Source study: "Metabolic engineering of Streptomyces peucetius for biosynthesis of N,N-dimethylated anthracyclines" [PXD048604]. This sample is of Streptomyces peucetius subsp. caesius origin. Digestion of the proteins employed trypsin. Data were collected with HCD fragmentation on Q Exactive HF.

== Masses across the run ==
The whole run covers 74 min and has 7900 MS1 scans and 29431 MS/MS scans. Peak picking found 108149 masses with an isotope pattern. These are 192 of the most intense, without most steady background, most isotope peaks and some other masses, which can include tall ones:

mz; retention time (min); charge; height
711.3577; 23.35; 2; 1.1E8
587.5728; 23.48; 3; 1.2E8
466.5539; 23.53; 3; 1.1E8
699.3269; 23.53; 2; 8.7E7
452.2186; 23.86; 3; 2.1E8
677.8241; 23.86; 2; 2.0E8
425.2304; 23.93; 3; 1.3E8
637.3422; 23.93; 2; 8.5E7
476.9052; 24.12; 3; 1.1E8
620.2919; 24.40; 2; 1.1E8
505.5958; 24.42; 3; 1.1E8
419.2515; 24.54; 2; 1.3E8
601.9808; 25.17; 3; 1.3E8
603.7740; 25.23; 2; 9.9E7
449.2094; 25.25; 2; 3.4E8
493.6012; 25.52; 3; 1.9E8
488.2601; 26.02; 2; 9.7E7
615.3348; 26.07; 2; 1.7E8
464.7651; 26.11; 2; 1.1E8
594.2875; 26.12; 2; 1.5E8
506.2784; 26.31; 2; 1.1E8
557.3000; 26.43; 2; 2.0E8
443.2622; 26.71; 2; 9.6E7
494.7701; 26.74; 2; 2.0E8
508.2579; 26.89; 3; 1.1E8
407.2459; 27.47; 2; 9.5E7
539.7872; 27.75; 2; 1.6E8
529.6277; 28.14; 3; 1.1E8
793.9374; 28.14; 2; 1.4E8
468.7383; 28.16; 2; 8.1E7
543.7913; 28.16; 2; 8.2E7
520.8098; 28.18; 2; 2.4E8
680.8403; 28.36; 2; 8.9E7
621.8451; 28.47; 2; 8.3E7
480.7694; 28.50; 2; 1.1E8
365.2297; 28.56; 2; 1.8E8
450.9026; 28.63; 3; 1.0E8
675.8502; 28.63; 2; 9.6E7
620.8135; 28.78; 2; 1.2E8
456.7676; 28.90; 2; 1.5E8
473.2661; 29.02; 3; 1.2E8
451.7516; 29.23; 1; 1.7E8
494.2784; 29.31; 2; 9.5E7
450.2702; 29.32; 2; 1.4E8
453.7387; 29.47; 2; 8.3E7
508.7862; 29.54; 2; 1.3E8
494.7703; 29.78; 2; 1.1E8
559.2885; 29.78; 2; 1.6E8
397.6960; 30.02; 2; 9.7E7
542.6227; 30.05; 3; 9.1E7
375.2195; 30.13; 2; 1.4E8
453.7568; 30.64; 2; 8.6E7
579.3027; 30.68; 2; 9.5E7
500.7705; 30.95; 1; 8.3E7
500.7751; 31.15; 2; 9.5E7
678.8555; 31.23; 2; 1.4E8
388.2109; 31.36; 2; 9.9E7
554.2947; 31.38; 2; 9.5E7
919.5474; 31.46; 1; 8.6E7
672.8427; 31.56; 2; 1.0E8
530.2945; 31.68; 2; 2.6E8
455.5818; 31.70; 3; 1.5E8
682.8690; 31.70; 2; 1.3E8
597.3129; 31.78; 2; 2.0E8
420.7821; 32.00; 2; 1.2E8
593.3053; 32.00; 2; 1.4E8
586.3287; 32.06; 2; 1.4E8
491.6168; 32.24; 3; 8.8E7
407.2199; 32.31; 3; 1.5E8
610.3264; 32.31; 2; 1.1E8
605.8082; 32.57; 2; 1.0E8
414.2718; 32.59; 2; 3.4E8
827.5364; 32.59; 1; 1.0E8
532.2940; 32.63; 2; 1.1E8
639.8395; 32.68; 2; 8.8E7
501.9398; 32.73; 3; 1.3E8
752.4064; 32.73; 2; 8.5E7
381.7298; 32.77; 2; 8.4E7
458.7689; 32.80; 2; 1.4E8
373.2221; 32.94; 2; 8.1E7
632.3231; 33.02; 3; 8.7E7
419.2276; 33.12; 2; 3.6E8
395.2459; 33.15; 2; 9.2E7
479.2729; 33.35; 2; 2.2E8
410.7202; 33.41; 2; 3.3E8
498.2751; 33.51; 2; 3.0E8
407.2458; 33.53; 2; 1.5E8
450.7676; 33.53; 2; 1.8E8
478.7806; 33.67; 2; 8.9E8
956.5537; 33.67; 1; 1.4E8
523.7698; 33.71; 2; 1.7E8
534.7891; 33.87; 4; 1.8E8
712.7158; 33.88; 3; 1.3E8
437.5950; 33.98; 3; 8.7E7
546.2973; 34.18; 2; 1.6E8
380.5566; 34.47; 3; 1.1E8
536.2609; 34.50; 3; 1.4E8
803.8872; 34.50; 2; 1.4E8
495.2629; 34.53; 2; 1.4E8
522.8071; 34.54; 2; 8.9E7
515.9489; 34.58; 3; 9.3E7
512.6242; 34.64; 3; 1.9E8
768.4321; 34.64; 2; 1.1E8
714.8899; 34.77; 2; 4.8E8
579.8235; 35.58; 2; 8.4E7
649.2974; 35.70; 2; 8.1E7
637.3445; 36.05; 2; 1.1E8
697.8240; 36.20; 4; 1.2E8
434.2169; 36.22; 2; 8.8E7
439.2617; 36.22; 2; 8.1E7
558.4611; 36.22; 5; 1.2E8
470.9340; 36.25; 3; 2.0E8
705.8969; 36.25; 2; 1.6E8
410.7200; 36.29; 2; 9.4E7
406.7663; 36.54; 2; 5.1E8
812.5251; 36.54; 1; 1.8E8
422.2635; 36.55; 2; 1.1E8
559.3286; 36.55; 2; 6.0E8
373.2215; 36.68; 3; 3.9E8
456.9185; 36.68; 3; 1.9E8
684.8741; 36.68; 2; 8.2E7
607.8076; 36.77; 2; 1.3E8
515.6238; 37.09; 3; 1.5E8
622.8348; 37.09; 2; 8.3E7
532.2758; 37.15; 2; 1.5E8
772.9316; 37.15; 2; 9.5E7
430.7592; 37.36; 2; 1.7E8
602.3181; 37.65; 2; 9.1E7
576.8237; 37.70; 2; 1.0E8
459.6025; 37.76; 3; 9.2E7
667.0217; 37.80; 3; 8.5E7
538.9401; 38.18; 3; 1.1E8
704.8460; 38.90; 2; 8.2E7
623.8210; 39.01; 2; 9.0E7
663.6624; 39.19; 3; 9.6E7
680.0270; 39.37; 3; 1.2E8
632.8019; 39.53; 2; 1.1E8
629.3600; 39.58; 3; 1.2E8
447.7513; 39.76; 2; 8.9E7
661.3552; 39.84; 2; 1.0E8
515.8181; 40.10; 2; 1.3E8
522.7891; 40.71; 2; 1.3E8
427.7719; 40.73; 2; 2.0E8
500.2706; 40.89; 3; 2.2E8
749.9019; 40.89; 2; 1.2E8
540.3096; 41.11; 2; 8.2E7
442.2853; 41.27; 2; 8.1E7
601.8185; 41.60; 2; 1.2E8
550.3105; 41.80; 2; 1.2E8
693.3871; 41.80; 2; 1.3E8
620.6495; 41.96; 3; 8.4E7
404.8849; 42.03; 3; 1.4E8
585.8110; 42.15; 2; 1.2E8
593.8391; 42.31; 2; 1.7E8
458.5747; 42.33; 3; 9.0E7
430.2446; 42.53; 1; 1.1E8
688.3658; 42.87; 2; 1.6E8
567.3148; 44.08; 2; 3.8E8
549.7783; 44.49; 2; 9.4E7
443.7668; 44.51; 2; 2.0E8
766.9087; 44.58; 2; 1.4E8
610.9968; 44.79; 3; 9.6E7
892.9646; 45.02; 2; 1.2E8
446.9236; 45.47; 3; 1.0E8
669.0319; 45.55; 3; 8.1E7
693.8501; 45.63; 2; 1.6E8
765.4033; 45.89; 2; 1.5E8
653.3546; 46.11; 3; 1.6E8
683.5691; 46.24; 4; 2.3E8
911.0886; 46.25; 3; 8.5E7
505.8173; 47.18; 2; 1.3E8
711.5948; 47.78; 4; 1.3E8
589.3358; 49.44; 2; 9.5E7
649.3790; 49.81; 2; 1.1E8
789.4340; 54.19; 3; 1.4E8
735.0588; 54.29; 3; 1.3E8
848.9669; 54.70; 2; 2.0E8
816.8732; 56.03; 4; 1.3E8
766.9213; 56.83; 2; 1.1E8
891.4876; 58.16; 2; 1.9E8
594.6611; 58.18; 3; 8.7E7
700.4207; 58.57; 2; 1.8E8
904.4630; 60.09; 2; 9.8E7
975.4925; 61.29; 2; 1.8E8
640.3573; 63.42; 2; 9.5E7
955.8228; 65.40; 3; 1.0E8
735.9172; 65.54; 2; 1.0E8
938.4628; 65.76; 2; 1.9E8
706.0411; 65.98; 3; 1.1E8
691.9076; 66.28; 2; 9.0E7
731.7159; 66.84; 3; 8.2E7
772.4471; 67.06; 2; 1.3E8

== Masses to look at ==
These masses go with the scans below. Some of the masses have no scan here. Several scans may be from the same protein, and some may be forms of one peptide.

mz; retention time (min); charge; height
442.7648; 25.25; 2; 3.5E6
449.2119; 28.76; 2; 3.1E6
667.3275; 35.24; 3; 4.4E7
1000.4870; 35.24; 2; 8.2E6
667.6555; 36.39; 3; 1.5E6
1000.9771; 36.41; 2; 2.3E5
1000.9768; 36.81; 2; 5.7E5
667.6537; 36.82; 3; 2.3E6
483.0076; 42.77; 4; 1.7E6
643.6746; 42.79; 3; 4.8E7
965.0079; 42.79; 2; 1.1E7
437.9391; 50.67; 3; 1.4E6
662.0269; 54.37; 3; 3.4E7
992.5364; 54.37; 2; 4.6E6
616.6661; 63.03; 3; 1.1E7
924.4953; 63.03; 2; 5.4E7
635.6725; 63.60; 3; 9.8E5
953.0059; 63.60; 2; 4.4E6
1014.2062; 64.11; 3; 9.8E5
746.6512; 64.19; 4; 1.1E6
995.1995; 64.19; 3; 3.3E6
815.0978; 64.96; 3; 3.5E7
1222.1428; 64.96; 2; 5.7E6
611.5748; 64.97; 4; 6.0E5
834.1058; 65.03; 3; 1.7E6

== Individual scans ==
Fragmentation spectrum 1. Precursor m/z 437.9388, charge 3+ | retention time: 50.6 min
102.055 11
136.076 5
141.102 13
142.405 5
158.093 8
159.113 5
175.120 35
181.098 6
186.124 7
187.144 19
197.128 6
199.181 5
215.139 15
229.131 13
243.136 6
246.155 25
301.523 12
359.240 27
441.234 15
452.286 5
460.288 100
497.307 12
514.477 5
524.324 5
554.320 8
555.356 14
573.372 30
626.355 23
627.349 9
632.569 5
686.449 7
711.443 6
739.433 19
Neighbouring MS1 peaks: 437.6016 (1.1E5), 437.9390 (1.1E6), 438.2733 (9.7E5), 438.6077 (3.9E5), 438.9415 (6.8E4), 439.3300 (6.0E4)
Labelled peaks: 175.12 -> y1 +R, 246.16 -> y2 +A, 359.24 -> y3 +L, 460.29 -> y4 +T, 573.37 -> y5 +L, 686.45 -> y6 +L, 186.12 -> b1 +[+57.0215]-K, 497.31 -> b4 +PTL, 626.36 -> b5 +E, 739.43 -> b6 +L, 158.09 -> y1-NH3, 229.13 -> y2-NH3, 555.36 -> y5-H2O, 711.44 -> a6, 187.14 -> int. TL-CO, 197.13 -> int. TL-H2O, 215.14 -> int. TL, 243.14 -> int. LE, 441.23 -> int. PTLE, 554.32 -> int. PTLEL, 102.06 -> immonium E
Leading candidate: [+57.0215]-KPTLELLTLAR (70%); else K[+57.0215]PTLELLTLAR (20%)
From: Electron transfer flavoprotein subunit alpha/FixB family protein (OGH68_04225, A0ABY6I1B5)

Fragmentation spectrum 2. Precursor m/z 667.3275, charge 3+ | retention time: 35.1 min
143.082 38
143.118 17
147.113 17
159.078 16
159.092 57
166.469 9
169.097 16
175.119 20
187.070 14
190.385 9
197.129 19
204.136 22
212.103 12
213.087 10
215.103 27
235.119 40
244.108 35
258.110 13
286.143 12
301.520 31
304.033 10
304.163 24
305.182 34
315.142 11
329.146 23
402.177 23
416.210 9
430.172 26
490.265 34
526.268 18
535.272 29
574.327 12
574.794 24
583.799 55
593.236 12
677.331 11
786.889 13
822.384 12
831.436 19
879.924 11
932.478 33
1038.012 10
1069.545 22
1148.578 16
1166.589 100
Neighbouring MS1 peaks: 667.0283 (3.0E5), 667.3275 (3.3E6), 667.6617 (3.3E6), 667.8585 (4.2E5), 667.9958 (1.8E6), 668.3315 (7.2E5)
Labelled peaks: 147.11 -> y1 +K, 204.14 -> y2 +G, 305.18 -> y3 +T, 490.27 -> y5 +GQ, 831.44 -> y8 +NQV, 932.48 -> y9 +T, 1069.55 -> y10 +H, 535.27 -> y10^2, 1166.59 -> y11 +P, 583.80 -> y11^2, 786.89 -> y14^2 +GWY, 822.38 -> y15^2 +A, 879.92 -> y16^2 +D, 143.08 -> b2 +AA, 416.21 -> y4-NH3, 526.27 -> y10-H2O^2, 1148.58 -> y11-H2O, 574.79 -> y11-H2O^2, 159.08 -> int. TG, 187.07 -> int. DA, 215.10 -> int. VD, 235.12 -> int. PH, 244.11 -> int. GW, 286.14 -> int. AVD, 430.17 -> int. DAGW, 159.09 -> immonium W
Leading candidate: AAVDAGWYPHTNQVGQTGK (99%)
From: Electron transfer flavoprotein subunit alpha/FixB family protein (OGH68_04225, A0ABY6I1B5)

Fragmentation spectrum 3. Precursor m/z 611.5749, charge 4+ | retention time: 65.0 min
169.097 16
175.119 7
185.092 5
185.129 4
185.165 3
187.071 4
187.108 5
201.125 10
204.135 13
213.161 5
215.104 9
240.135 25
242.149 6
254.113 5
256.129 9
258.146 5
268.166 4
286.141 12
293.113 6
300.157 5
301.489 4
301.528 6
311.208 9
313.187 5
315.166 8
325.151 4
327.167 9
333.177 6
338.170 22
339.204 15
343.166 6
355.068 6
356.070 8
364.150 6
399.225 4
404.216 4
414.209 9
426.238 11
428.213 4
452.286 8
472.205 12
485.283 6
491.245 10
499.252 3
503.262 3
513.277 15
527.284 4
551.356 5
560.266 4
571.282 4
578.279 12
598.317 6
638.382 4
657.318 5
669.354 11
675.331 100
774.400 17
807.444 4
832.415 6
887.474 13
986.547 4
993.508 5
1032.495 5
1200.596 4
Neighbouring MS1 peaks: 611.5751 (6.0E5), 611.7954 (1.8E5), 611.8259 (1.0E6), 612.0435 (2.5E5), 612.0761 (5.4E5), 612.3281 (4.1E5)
Labelled peaks: 204.14 -> y2 +GK, 333.18 -> y3 +E, 404.22 -> y4 +A, 491.25 -> y5 +S, 578.28 -> y6 +S, 675.33 -> y7 +P, 338.17 -> y7^2, 774.40 -> y8 +V, 887.47 -> y9 +L, 986.55 -> y10 +V, 215.10 -> b2 +VD, 286.14 -> b3 +A, 399.23 -> b4 +L, 527.28 -> b5 +Q, 598.32 -> b6 +A, 669.35 -> b7 +A, 832.42 -> b8 +Y, 1032.50 -> b10 +EA, 315.17 -> y3-H2O, 560.27 -> y6-H2O, 657.32 -> y7-H2O, 1200.60 -> b12-H2O, 187.11 -> a2, 258.15 -> a3, 169.10 -> int. PA, 185.09 -> int. SP, 185.13 -> int. AL, 185.17 -> int. VL-CO, 187.07 -> int. DA, 213.16 -> int. VL, 240.14 -> int. PAA, 242.15 -> int. LQ, 256.13 -> int. SPA, 293.11 -> int. YE, 300.16 -> int. DAL, 313.19 -> int. ALQ, 327.17 -> int. SPAA, 339.20 -> int. PAAV, 364.15 -> int. AYE, 428.21 -> int. DALQ, 452.29 -> int. PAAVL, 472.21 -> int. PSSAE, 551.36 -> int. PAAVLV
Leading candidate: VDALQAAYEAVSPAAVLVPSSAEGK (99%)
From: Electron transfer flavoprotein subunit alpha/FixB family protein (OGH68_04225, A0ABY6I1B5)

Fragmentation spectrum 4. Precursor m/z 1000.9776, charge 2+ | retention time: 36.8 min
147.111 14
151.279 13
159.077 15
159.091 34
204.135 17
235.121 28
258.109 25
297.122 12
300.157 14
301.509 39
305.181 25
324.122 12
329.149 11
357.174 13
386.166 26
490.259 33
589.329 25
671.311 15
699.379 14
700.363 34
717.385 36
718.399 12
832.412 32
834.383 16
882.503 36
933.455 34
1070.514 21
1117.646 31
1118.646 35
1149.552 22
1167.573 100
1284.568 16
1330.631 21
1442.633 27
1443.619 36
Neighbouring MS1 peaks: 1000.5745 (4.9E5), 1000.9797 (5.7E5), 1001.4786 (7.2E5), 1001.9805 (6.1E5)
Relative to scan 2, the neutral mass is about 0.98 Da heavier. The peaks in common include scan 2's y1, y2, y3 and y5. Moved by the same mass: scan 2's y8 to 832.41, y9 to 933.46, y10 to 1070.51, y11 to 1167.57.
Labelled peaks: 147.11 -> y1 +K, 204.14 -> y2 +G, 305.18 -> y3 +T, 490.26 -> y5 +GQ, 589.33 -> y6 +V, 717.39 -> y7 +Q, 832.41 -> y8 +N[+0.9840], 933.46 -> y9 +T, 1070.51 -> y10 +H, 1167.57 -> y11 +P, 1330.63 -> y12 +Y, 357.17 -> b4, 671.31 -> b7 +AGW, 834.38 -> b8 +Y, 1284.57 -> b12, 699.38 -> y7-H2O, 700.36 -> y7-NH3, 1149.55 -> y11-H2O, 159.08 -> int. TG, 159.09 -> immonium W
Leading candidate: AAVDAGWYPHTN[+0.9840]QVGQTGK (99%)
From: Electron transfer flavoprotein subunit alpha/FixB family protein (OGH68_04225, A0ABY6I1B5)

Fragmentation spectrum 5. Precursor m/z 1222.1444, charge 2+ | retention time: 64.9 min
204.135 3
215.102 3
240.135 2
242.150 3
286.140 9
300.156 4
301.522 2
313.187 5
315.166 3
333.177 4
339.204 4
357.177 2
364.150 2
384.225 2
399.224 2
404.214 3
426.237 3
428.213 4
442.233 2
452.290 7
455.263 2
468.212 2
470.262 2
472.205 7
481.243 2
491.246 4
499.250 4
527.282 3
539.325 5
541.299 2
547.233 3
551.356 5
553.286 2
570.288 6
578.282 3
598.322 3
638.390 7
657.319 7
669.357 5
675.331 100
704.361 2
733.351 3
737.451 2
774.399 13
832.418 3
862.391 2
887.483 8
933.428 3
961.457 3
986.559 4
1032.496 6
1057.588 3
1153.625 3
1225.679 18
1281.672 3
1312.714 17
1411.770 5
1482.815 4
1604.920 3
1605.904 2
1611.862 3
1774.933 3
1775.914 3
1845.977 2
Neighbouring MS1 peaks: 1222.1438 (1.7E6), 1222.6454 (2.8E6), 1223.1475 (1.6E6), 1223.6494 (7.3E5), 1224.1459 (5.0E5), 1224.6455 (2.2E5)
Same neutral mass as scan 3, in a different charge state and at about the same time. Recurring here: scan 3's y3, y4, y5, y6, y7, y8, y9 and y10.
Labelled peaks: 204.14 -> y2 +GK, 333.18 -> y3 +E, 404.21 -> y4 +A, 491.25 -> y5 +S, 578.28 -> y6 +S, 675.33 -> y7 +P, 774.40 -> y8 +V, 887.48 -> y9 +L, 986.56 -> y10 +V, 1057.59 -> y11 +A, 1225.68 -> y13 +PA, 1312.71 -> y14 +S, 1411.77 -> y15 +V, 1482.82 -> y16 +A, 1611.86 -> y17 +E, 1774.93 -> y18 +Y, 215.10 -> b2 +VD, 286.14 -> b3 +A, 399.22 -> b4 +L, 527.28 -> b5 +Q, 598.32 -> b6 +A, 669.36 -> b7 +A, 832.42 -> b8 +Y, 961.46 -> b9 +E, 1032.50 -> b10 +A, 315.17 -> y3-H2O, 657.32 -> y7-H2O, 240.14 -> int. PAA, 242.15 -> int. LQ, 300.16 -> int. DAL, 313.19 -> int. ALQ, 339.20 -> int. PAAV, 364.15 -> int. AYE, 384.23 -> int. ALQA, 428.21 -> int. DALQ, 452.29 -> int. PAAVL, 472.21 -> int. PSSAE, 551.36 -> int. PAAVLV
Leading candidate: VDALQAAYEAVSPAAVLVPSSAEGK (99%)
From: Electron transfer flavoprotein subunit alpha/FixB family protein (OGH68_04225, A0ABY6I1B5)

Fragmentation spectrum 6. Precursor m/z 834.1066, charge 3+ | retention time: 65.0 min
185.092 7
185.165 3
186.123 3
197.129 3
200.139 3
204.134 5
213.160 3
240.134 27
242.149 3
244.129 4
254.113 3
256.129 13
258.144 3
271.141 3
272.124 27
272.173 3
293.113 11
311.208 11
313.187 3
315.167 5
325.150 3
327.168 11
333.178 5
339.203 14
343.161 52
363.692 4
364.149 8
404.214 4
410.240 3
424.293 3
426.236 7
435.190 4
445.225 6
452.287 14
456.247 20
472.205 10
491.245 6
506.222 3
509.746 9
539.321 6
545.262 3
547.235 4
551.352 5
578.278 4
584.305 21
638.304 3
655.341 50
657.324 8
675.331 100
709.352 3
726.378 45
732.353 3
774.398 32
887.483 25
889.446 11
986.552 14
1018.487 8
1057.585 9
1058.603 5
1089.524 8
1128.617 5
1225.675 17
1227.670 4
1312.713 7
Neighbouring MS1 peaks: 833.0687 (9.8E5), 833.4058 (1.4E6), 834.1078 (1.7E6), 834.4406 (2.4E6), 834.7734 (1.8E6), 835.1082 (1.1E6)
Compared with scan 5, this peptide measures about 57.02 Da heavier. Recurring here: scan 5's y6, y7, y8, y9, y10, y11, y13 and y14. Moved by the same mass: that scan's b2 to 272.12, b3 to 343.16, b4 to 456.25, b5 to 584.31, b6 to 655.34.
Labelled peaks: 204.13 -> y2 +GK, 333.18 -> y3 +E, 404.21 -> y4 +A, 491.25 -> y5 +S, 578.28 -> y6 +S, 675.33 -> y7 +P, 774.40 -> y8 +V, 887.48 -> y9 +L, 986.55 -> y10 +V, 1057.59 -> y11 +A, 1128.62 -> y12 +A, 1225.68 -> y13 +P, 1312.71 -> y14 +S, 272.12 -> b2 +[+57.0215]-VD, 343.16 -> b3 +A, 456.25 -> b4 +L, 584.31 -> b5 +Q, 655.34 -> b6 +A, 726.38 -> b7 +A, 889.45 -> b8 +Y, 1018.49 -> b9 +E, 1089.52 -> b10 +A, 186.12 -> y2-H2O, 657.32 -> y7-H2O, 254.11 -> b2-H2O, 325.15 -> b3-H2O, 709.35 -> b7-NH3, 244.13 -> a2, 315.17 -> a3, 185.09 -> int. SP, 185.17 -> int. VL-CO, 197.13 -> int. VP, 213.16 -> int. VL, 240.13 -> int. PAA, 242.15 -> int. LQ, 256.13 -> int. SPA, 258.14 -> int. AVS, 271.14 -> int. QAA, 293.11 -> int. YE, 313.19 -> int. ALQ, 327.17 -> int. SPAA, 339.20 -> int. PAAV, 364.15 -> int. AYE, 435.19 -> int. AAYE, 452.29 -> int. PAAVL, 472.21 -> int. PSSAE, 551.35 -> int. PAAVLV
Leading candidate: [+57.0215]-VDALQAAYEAVSPAAVLVPSSAEGK (75%); else other (25%)
From: Electron transfer flavoprotein subunit alpha/FixB family protein (OGH68_04225, A0ABY6I1B5), if the peptide is right

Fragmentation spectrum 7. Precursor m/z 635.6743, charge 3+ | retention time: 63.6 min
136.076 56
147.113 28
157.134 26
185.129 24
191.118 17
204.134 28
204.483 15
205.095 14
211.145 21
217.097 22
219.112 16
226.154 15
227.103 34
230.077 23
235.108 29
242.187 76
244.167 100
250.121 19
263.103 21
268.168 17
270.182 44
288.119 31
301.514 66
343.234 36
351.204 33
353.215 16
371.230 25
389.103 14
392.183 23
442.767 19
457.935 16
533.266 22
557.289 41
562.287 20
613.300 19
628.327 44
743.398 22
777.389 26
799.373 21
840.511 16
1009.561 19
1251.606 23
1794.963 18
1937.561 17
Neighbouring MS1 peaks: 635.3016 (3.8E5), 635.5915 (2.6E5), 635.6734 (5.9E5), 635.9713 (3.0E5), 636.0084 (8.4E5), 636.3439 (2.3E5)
Labelled peaks: 147.11 -> y1 +K, 244.17 -> y2 +P, 343.23 -> y3 +V, 270.18 -> b2 +[+57.0215]-VL, 371.23 -> b3 +T, 557.29 -> b5 +AD, 628.33 -> b6 +A, 226.15 -> y2-H2O, 353.22 -> b3-H2O, 242.19 -> a2, 288.12 -> int. TAD, 392.18 -> int. DYL, 136.08 -> immonium Y
Leading candidate: [+57.0215]-VLTADAPEFADYLVVPK (40%); else other (60%)
From: Electron transfer flavoprotein subunit alpha/FixB family protein (OGH68_04225, A0ABY6I1B5), if the peptide is right

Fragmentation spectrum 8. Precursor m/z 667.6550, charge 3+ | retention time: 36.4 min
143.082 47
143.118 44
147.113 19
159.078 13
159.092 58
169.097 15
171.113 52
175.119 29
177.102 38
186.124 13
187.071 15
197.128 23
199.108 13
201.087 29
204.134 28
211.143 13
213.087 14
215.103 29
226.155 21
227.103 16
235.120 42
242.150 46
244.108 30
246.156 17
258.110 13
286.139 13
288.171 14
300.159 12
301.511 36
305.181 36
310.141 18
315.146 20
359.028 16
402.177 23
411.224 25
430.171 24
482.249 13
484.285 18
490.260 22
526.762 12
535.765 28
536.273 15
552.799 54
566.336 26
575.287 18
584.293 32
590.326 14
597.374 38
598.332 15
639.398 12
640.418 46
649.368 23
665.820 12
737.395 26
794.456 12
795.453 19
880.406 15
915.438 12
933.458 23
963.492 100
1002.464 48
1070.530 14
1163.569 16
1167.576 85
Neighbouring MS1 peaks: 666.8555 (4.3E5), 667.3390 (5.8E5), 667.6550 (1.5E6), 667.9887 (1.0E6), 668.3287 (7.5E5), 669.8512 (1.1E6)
The same neutral mass as scan 4, at another charge and at about the same time. Recurring here: that scan's y1, y2, y3, y5, y9, y10 and y11.
Labelled peaks: 147.11 -> y1 +K, 204.13 -> y2 +G, 305.18 -> y3 +T, 490.26 -> y5 +GQ, 933.46 -> y9, 1070.53 -> y10 +H, 535.77 -> y10^2, 1167.58 -> y11 +P, 584.29 -> y11^2, 665.82 -> y12^2 +Y, 880.41 -> y16^2, 143.08 -> b2 +AA, 242.15 -> b3 +V, 186.12 -> y2-H2O, 526.76 -> y10-H2O^2, 575.29 -> y11-H2O^2, 286.14 -> int. AVD, 315.15 -> int. AGW, 430.17 -> int. DAGW, 159.09 -> immonium W
Leading candidate: AAVDAGWYPHTN[+0.9840]QVGQTGK (85%); else AAVDAGWYPHTNQ[+0.9840]VGQTGK (10%)
From: Electron transfer flavoprotein subunit alpha/FixB family protein (OGH68_04225, A0ABY6I1B5)

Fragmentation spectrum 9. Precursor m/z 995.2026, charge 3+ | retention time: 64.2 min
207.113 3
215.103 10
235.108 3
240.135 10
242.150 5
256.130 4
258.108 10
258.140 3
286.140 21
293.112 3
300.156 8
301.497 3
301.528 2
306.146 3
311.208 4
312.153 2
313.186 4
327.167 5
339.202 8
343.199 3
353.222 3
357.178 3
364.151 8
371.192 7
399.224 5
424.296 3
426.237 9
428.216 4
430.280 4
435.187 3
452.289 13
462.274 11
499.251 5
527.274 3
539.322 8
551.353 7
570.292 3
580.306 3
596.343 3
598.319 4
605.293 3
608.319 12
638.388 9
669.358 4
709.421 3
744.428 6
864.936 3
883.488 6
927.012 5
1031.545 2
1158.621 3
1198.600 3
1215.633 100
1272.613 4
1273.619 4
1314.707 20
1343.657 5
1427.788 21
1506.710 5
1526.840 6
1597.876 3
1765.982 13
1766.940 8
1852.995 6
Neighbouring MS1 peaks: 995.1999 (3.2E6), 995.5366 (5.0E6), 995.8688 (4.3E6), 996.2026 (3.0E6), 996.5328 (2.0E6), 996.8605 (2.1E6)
Compared with scan 5, this peptide measures about 540.31 Da heavier. The peaks in common include scan 5's b2, b3, b4, b5, b6 and b7. Moved by the same mass: scan 5's y5 to 1031.55 (y10 here), y7 to 1215.63 (y12 here), y8 to 1314.71 (y13 here), y9 to 1427.79 (y14 here), y10 to 1526.84 (y15 here).
Labelled peaks: 430.28 -> y4, 744.43 -> y7 +GKE, 1031.55 -> y10 +SAE, 1215.63 -> y12 +PS, 608.32 -> y12^2, 1314.71 -> y13 +V, 1427.79 -> y14 +L, 1526.84 -> y15 +V, 1597.88 -> y16 +A, 1765.98 -> y18 +PA, 883.49 -> y18^2, 1853.00 -> y19 +S, 927.01 -> y19^2, 215.10 -> b2 +VD, 286.14 -> b3 +A, 399.22 -> b4 +L, 527.27 -> b5 +Q, 598.32 -> b6 +A, 669.36 -> b7 +A, 1198.60 -> y12-NH3, 580.31 -> b6-H2O, 207.11 -> int. AY-CO, 235.11 -> int. AY, 240.14 -> int. PAA, 242.15 -> int. LQ, 256.13 -> int. SPA, 258.11 -> int. AEG, 293.11 -> int. YE, 300.16 -> int. DAL, 306.15 -> int. AAY, 313.19 -> int. ALQ, 327.17 -> int. SPAA, 339.20 -> int. PAAV, 364.15 -> int. AYE, 371.19 -> int. VPSS, 428.22 -> int. DALQ, 435.19 -> int. AAYE, 452.29 -> int. PAAVL, 551.35 -> int. PAAVLV
Leading candidate: VDALQAAYEAVSPAAVLVPSSAEGKEIAAR (99%)
From: Electron transfer flavoprotein subunit alpha/FixB family protein (OGH68_04225, A0ABY6I1B5)

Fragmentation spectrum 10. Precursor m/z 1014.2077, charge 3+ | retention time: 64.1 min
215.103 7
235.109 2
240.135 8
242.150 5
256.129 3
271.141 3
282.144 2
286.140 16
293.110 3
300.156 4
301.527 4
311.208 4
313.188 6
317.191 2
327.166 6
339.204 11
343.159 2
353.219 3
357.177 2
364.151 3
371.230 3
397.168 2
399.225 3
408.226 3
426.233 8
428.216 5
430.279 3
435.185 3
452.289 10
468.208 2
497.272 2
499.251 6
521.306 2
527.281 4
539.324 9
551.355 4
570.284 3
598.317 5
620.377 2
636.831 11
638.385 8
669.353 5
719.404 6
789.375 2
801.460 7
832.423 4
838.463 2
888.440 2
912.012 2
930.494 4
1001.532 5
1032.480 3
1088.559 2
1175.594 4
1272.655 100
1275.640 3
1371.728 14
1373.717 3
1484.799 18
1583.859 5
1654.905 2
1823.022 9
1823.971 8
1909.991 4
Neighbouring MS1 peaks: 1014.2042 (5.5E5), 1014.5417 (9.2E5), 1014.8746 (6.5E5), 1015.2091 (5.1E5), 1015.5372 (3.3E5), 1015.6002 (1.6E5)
Against scan 9, this peptide measures about 57.02 Da heavier. The peaks in common include that scan's b2, b3, b4, b5, b6, b7 and y4. Shifted by that mass, divided by the ion's charge: scan 9's y7 to 801.46, y10 to 1088.56, y12 to 1272.66, y12^2 to 636.83, y13 to 1371.73.
Labelled peaks: 317.19 -> y3 +AAR, 430.28 -> y4 +I, 801.46 -> y7 +GK[+57.0215]E, 930.49 -> y8 +E, 1001.53 -> y9 +A, 1088.56 -> y10 +S, 1175.59 -> y11 +S, 1272.66 -> y12 +P, 636.83 -> y12^2, 1371.73 -> y13 +V, 1484.80 -> y14 +L, 1583.86 -> y15 +V, 1654.91 -> y16 +A, 1823.02 -> y18 +PA, 912.01 -> y18^2, 215.10 -> b2 +VD, 286.14 -> b3 +A, 399.23 -> b4 +L, 527.28 -> b5 +Q, 598.32 -> b6 +A, 669.35 -> b7 +A, 832.42 -> b8 +Y, 1032.48 -> b10 +EA, 371.23 -> a4, 235.11 -> int. AY, 240.14 -> int. PAA, 242.15 -> int. LQ, 256.13 -> int. SPA, 271.14 -> int. QAA, 293.11 -> int. YE, 300.16 -> int. DAL, 313.19 -> int. ALQ, 327.17 -> int. SPAA, 339.20 -> int. PAAV, 343.16 -> int. PSSA, 364.15 -> int. AYE, 428.22 -> int. DALQ, 435.19 -> int. AAYE, 452.29 -> int. PAAVL, 551.36 -> int. PAAVLV
Leading candidate: VDALQAAYEAVSPAAVLVPSSAEGK[+57.0215]EIAAR (60%); else VDALQAAYEAVSPAAVLVPSSAEGKE[+57.0215]IAAR (15%); else other (25%)
From: Electron transfer flavoprotein subunit alpha/FixB family protein (OGH68_04225, A0ABY6I1B5), if the peptide is right

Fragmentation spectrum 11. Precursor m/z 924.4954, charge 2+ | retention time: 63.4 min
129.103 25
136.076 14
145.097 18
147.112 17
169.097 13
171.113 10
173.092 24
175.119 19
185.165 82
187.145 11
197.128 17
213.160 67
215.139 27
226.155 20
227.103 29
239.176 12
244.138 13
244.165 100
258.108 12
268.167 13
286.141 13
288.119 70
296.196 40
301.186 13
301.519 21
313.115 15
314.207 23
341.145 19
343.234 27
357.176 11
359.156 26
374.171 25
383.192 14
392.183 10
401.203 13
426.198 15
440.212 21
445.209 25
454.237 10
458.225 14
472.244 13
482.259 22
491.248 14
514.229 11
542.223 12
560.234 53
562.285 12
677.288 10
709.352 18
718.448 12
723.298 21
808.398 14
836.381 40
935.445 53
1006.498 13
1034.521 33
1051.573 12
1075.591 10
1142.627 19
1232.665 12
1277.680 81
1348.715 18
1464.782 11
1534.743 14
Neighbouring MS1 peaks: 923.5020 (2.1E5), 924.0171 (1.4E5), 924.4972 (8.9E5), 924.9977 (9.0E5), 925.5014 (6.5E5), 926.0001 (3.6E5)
Labelled peaks: 147.11 -> y1 +K, 244.17 -> y2 +P, 343.23 -> y3 +V, 718.45 -> y6 +YLV, 1051.57 -> y9 +FAD, 1277.68 -> y11 +PE, 1348.72 -> y12 +A, 213.16 -> b2 +VL, 314.21 -> b3 +T, 129.10 -> y1-H2O, 226.16 -> y2-H2O, 296.20 -> b3-H2O, 482.26 -> b5-H2O, 185.17 -> a2, 258.11 -> int. ADA, 288.12 -> int. TAD, 359.16 -> int. TADA, 374.17 -> int. PEF, 392.18 -> int. DYL, 401.20 -> int. LTAD, 445.21 -> int. APEF, 491.25 -> int. DYLV, 560.23 -> int. PEFAD, 723.30 -> int. PEFADY, 136.08 -> immonium Y
Leading candidate: VLTADAPEFADYLVVPK (99%)
From: Electron transfer flavoprotein subunit alpha/FixB family protein (OGH68_04225, A0ABY6I1B5)

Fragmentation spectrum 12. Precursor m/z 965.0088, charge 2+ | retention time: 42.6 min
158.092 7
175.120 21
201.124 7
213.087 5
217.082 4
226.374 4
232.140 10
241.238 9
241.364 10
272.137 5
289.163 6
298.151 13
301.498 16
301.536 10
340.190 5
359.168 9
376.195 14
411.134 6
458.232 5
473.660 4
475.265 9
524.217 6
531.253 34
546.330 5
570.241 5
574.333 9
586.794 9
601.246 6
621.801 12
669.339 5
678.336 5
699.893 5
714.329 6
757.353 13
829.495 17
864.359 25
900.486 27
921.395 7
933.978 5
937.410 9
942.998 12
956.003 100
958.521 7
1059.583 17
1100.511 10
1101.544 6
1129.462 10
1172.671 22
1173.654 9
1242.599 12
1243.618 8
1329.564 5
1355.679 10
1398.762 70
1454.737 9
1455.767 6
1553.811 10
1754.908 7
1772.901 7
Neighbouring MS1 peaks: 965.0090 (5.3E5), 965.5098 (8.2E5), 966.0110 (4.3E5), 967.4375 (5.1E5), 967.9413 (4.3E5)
Labelled peaks: 175.12 -> y1 +R, 232.14 -> y2 +G, 289.16 -> y3 +G, 376.20 -> y4 +S, 475.27 -> y5 +V, 574.33 -> y6 +V, 829.50 -> y9 +AAI, 958.52 -> y10 +E, 1059.58 -> y11 +T, 1172.67 -> y12 +L, 1398.76 -> y14 +PE, 699.89 -> y14^2, 900.49 -> y18^2, 217.08 -> b2 +ES, 531.25 -> b5 +TGR, 757.35 -> b7 +PE, 1100.51 -> b10 +LTE, 1242.60 -> b12 +AA, 621.80 -> b12^2, 1355.68 -> b13 +I, 678.34 -> b13^2, 1454.74 -> b14 +V, 1553.81 -> b15 +V, 1754.91 -> b18 +SGG, 158.09 -> y1-NH3, 272.14 -> y3-NH3, 359.17 -> y4-NH3, 458.23 -> y5-NH3, 669.34 -> b13-H2O^2, 956.00 -> prec-H2O^2, 340.19 -> int. PEL
Leading candidate: ESTGRPELTEAAIVVSGGR (99%)
From: Electron transfer flavoprotein subunit alpha/FixB family protein (OGH68_04225, A0ABY6I1B5)

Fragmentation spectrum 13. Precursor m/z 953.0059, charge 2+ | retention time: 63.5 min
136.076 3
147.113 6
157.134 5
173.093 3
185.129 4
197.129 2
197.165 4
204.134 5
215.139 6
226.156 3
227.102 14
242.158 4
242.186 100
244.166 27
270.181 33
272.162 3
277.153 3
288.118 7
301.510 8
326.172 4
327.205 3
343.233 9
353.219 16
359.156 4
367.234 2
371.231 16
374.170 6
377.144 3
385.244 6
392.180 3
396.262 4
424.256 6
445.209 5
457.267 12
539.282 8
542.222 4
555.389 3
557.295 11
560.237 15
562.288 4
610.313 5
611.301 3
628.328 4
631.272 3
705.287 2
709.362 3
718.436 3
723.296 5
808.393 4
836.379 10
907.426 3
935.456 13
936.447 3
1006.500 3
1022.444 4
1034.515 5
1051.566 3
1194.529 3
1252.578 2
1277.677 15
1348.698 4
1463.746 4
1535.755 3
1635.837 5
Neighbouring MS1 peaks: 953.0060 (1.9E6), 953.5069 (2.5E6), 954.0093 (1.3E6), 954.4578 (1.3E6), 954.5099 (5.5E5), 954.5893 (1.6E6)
Relative to scan 11, this peptide measures about 57.02 Da heavier. Recurring here: that scan's y1, y2, y3, y6, y9, y11 and y12. Moved by the same mass: scan 11's b2 to 270.18, b3 to 371.23.
Labelled peaks: 147.11 -> y1 +K, 244.17 -> y2 +P, 343.23 -> y3 +V, 555.39 -> y5 +LV, 718.44 -> y6 +Y, 1051.57 -> y9 +FAD, 1277.68 -> y11 +PE, 1348.70 -> y12 +A, 1463.75 -> y13 +D, 1635.84 -> y15 +TA, 270.18 -> b2 +[+57.0215]-VL, 371.23 -> b3 +T, 557.30 -> b5 +AD, 628.33 -> b6 +A, 226.16 -> y2-H2O, 353.22 -> b3-H2O, 424.26 -> b4-H2O, 539.28 -> b5-H2O, 610.31 -> b6-H2O, 242.19 -> a2, 173.09 -> int. TA, 197.13 -> int. VP, 215.14 -> int. LT, 227.10 -> int. PE, 277.15 -> int. YL, 288.12 -> int. TAD, 359.16 -> int. TADA, 374.17 -> int. PEF, 392.18 -> int. DYL, 445.21 -> int. APEF, 560.24 -> int. PEFAD, 723.30 -> int. PEFADY, 136.08 -> immonium Y
Leading candidate: [+57.0215]-VLTADAPEFADYLVVPK (55%); else other (45%)
From: Electron transfer flavoprotein subunit alpha/FixB family protein (OGH68_04225, A0ABY6I1B5), if the peptide is right

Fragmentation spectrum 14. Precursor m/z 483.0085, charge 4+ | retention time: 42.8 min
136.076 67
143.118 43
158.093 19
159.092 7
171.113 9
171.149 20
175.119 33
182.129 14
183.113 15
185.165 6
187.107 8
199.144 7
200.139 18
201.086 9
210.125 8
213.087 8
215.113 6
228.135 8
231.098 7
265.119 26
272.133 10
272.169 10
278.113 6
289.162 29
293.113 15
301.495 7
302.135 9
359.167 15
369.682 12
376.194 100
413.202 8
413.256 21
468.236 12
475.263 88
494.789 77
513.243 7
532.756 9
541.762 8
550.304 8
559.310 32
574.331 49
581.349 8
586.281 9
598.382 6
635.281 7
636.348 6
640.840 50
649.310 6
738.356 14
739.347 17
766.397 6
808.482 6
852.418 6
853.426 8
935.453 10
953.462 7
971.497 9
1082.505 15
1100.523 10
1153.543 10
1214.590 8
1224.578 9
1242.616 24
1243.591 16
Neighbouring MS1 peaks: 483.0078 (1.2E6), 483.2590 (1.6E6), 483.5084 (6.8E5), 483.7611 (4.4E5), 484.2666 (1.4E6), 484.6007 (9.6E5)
The same neutral mass as scan 12, in a different charge state and at about the same time. The peaks in common include scan 12's b10, y1, y3, y4, y5 and y6.
Labelled peaks: 175.12 -> y1 +R, 289.16 -> y3 +GG, 376.19 -> y4 +S, 475.26 -> y5 +V, 574.33 -> y6 +V, 1100.52 -> b10, 586.28 -> b11^2 +A, 158.09 -> y1-NH3, 215.11 -> y2-NH3, 272.13 -> y3-NH3, 359.17 -> y4-NH3, 513.24 -> b5-H2O, 852.42 -> b8-H2O, 953.46 -> b9-H2O, 1082.51 -> b10-H2O, 541.76 -> b10-H2O^2, 1153.54 -> b11-H2O, 1224.58 -> b12-H2O, 171.15 -> int. VV-CO, 187.11 -> int. VS, 199.14 -> int. VV, 201.09 -> int. EA, 213.09 -> int. TE-H2O, 231.10 -> int. TE, 302.14 -> int. TEA
Leading candidate: ESTGRPELTEAAIVVSGGR (98%)
From: Electron transfer flavoprotein subunit alpha/FixB family protein (OGH68_04225, A0ABY6I1B5)

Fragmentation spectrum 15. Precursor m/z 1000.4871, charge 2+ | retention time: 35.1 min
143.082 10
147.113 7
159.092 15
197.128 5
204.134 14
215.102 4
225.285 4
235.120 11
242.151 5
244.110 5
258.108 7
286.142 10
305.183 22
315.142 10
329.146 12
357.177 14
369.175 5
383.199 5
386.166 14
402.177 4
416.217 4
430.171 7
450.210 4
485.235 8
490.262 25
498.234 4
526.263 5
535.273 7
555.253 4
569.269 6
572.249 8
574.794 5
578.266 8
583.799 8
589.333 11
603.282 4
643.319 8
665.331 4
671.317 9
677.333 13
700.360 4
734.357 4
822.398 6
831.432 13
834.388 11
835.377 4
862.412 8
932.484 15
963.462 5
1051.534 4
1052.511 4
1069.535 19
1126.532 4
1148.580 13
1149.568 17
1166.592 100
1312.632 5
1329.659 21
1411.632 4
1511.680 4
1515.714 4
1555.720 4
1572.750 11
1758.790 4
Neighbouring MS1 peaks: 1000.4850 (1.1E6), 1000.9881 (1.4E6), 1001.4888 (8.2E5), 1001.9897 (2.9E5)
The same neutral mass as scan 2, in a different charge state and at about the same time. Recurring here: scan 2's y5, y8, y9, y10, y10^2, y11, y11^2 and y15^2.
Labelled peaks: 147.11 -> y1 +K, 204.13 -> y2 +G, 305.18 -> y3 +T, 490.26 -> y5 +GQ, 589.33 -> y6 +V, 831.43 -> y8 +NQ, 932.48 -> y9 +T, 1069.54 -> y10 +H, 535.27 -> y10^2, 1166.59 -> y11 +P, 583.80 -> y11^2, 1329.66 -> y12 +Y, 665.33 -> y12^2, 1515.71 -> y13 +W, 1572.75 -> y14 +G, 822.40 -> y15^2 +A, 143.08 -> b2 +AA, 242.15 -> b3 +V, 357.18 -> b4 +D, 485.24 -> b6 +AG, 671.32 -> b7 +W, 834.39 -> b8 +Y, 1411.63 -> b13, 416.22 -> y4-NH3, 700.36 -> y7-NH3, 1051.53 -> y10-H2O, 1052.51 -> y10-NH3, 526.26 -> y10-H2O^2, 1148.58 -> y11-H2O, 1149.57 -> y11-NH3, 574.79 -> y11-H2O^2, 1312.63 -> y12-NH3, 1555.72 -> y14-NH3, 643.32 -> a7, 215.10 -> int. VD, 235.12 -> int. PH, 244.11 -> int. GW, 286.14 -> int. AVD, 430.17 -> int. DAGW, 450.21 -> int. PHTN, 578.27 -> int. PHTNQ, 677.33 -> int. PHTNQV, 159.09 -> immonium W
Leading candidate: AAVDAGWYPHTNQVGQTGK (99%)
From: Electron transfer flavoprotein subunit alpha/FixB family protein (OGH68_04225, A0ABY6I1B5)

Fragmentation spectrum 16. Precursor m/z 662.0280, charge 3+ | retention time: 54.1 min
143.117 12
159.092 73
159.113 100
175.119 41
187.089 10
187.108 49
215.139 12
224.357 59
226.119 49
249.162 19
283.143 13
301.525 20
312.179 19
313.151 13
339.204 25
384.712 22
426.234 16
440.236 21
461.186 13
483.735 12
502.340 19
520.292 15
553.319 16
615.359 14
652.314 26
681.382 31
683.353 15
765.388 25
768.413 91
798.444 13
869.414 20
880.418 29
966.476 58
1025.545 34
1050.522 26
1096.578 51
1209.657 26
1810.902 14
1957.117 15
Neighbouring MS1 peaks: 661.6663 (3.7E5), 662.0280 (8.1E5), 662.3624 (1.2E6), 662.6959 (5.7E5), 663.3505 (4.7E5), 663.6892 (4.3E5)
Labelled peaks: 175.12 -> y1 +R, 312.18 -> y2 +H, 440.24 -> y3 +Q, 553.32 -> y4 +I, 681.38 -> y6 +GA, 768.41 -> y7 +S, 384.71 -> y7^2, 1025.55 -> y10 +SGI, 1096.58 -> y11 +A, 1209.66 -> y12 +I, 187.11 -> b2 +SV, 798.44 -> y15-H2O^2, 159.11 -> a2, 226.12 -> int. PQ, 313.15 -> int. SPQ, 339.20 -> int. PQL, 426.23 -> int. SPQL
Leading candidate: SVSPQLYIASGISGAIQHR (99%)
From: Electron transfer flavoprotein subunit alpha/FixB family protein (OGH68_04225, A0ABY6I1B5)

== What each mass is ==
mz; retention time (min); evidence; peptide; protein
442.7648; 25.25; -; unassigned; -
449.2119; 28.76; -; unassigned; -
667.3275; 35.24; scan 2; AAVDAGWYPHTNQVGQTGK; Electron transfer flavoprotein subunit alpha/FixB family protein (A0ABY6I1B5)
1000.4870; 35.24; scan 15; AAVDAGWYPHTNQVGQTGK; Electron transfer flavoprotein subunit alpha/FixB family protein (A0ABY6I1B5)
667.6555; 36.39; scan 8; AAVDAGWYPHTN[+0.9840]QVGQTGK (site uncertain); Electron transfer flavoprotein subunit alpha/FixB family protein (A0ABY6I1B5)
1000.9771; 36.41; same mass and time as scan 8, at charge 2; AAVDAGWYPHTN[+0.9840]QVGQTGK (site uncertain); Electron transfer flavoprotein subunit alpha/FixB family protein (A0ABY6I1B5)
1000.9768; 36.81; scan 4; AAVDAGWYPHTN[+0.9840]QVGQTGK; Electron transfer flavoprotein subunit alpha/FixB family protein (A0ABY6I1B5)
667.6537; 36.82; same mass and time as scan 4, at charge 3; AAVDAGWYPHTN[+0.9840]QVGQTGK; Electron transfer flavoprotein subunit alpha/FixB family protein (A0ABY6I1B5)
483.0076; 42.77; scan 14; ESTGRPELTEAAIVVSGGR; Electron transfer flavoprotein subunit alpha/FixB family protein (A0ABY6I1B5)
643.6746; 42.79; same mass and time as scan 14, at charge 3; ESTGRPELTEAAIVVSGGR; Electron transfer flavoprotein subunit alpha/FixB family protein (A0ABY6I1B5)
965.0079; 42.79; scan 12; ESTGRPELTEAAIVVSGGR; Electron transfer flavoprotein subunit alpha/FixB family protein (A0ABY6I1B5)
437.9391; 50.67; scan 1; [+57.0215]-KPTLELLTLAR (site uncertain); Electron transfer flavoprotein subunit alpha/FixB family protein (A0ABY6I1B5)
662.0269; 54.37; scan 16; SVSPQLYIASGISGAIQHR; Electron transfer flavoprotein subunit alpha/FixB family protein (A0ABY6I1B5)
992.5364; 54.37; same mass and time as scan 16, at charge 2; SVSPQLYIASGISGAIQHR; Electron transfer flavoprotein subunit alpha/FixB family protein (A0ABY6I1B5)
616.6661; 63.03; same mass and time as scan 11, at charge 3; VLTADAPEFADYLVVPK; Electron transfer flavoprotein subunit alpha/FixB family protein (A0ABY6I1B5)
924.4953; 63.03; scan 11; VLTADAPEFADYLVVPK; Electron transfer flavoprotein subunit alpha/FixB family protein (A0ABY6I1B5)
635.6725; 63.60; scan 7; [+57.0215]-VLTADAPEFADYLVVPK (only a guess); Electron transfer flavoprotein subunit alpha/FixB family protein (A0ABY6I1B5), if the peptide is right
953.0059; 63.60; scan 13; [+57.0215]-VLTADAPEFADYLVVPK (uncertain); Electron transfer flavoprotein subunit alpha/FixB family protein (A0ABY6I1B5), if the peptide is right
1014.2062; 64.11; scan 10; VDALQAAYEAVSPAAVLVPSSAEGK[+57.0215]EIAAR (uncertain); Electron transfer flavoprotein subunit alpha/FixB family protein (A0ABY6I1B5), if the peptide is right
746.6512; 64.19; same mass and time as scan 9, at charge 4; VDALQAAYEAVSPAAVLVPSSAEGKEIAAR; Electron transfer flavoprotein subunit alpha/FixB family protein (A0ABY6I1B5)
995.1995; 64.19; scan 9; VDALQAAYEAVSPAAVLVPSSAEGKEIAAR; Electron transfer flavoprotein subunit alpha/FixB family protein (A0ABY6I1B5)
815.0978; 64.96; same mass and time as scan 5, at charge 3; VDALQAAYEAVSPAAVLVPSSAEGK; Electron transfer flavoprotein subunit alpha/FixB family protein (A0ABY6I1B5)
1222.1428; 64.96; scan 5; VDALQAAYEAVSPAAVLVPSSAEGK; Electron transfer flavoprotein subunit alpha/FixB family protein (A0ABY6I1B5)
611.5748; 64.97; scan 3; VDALQAAYEAVSPAAVLVPSSAEGK; Electron transfer flavoprotein subunit alpha/FixB family protein (A0ABY6I1B5)
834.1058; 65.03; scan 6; [+57.0215]-VDALQAAYEAVSPAAVLVPSSAEGK (uncertain); Electron transfer flavoprotein subunit alpha/FixB family protein (A0ABY6I1B5), if the peptide is right

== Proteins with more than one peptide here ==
- Scans 1, 2, 3, 4, 5, 8, 9, 11, 12, 14, 15 and 16: 7 peptides of Electron transfer flavoprotein subunit alpha/FixB family protein (OGH68_04225, A0ABY6I1B5). These scans cover residues 17-27, 56-102, 190-208 and 235-272 of its 320 residues. Scans 6, 7, 10 and 13 may belong here too.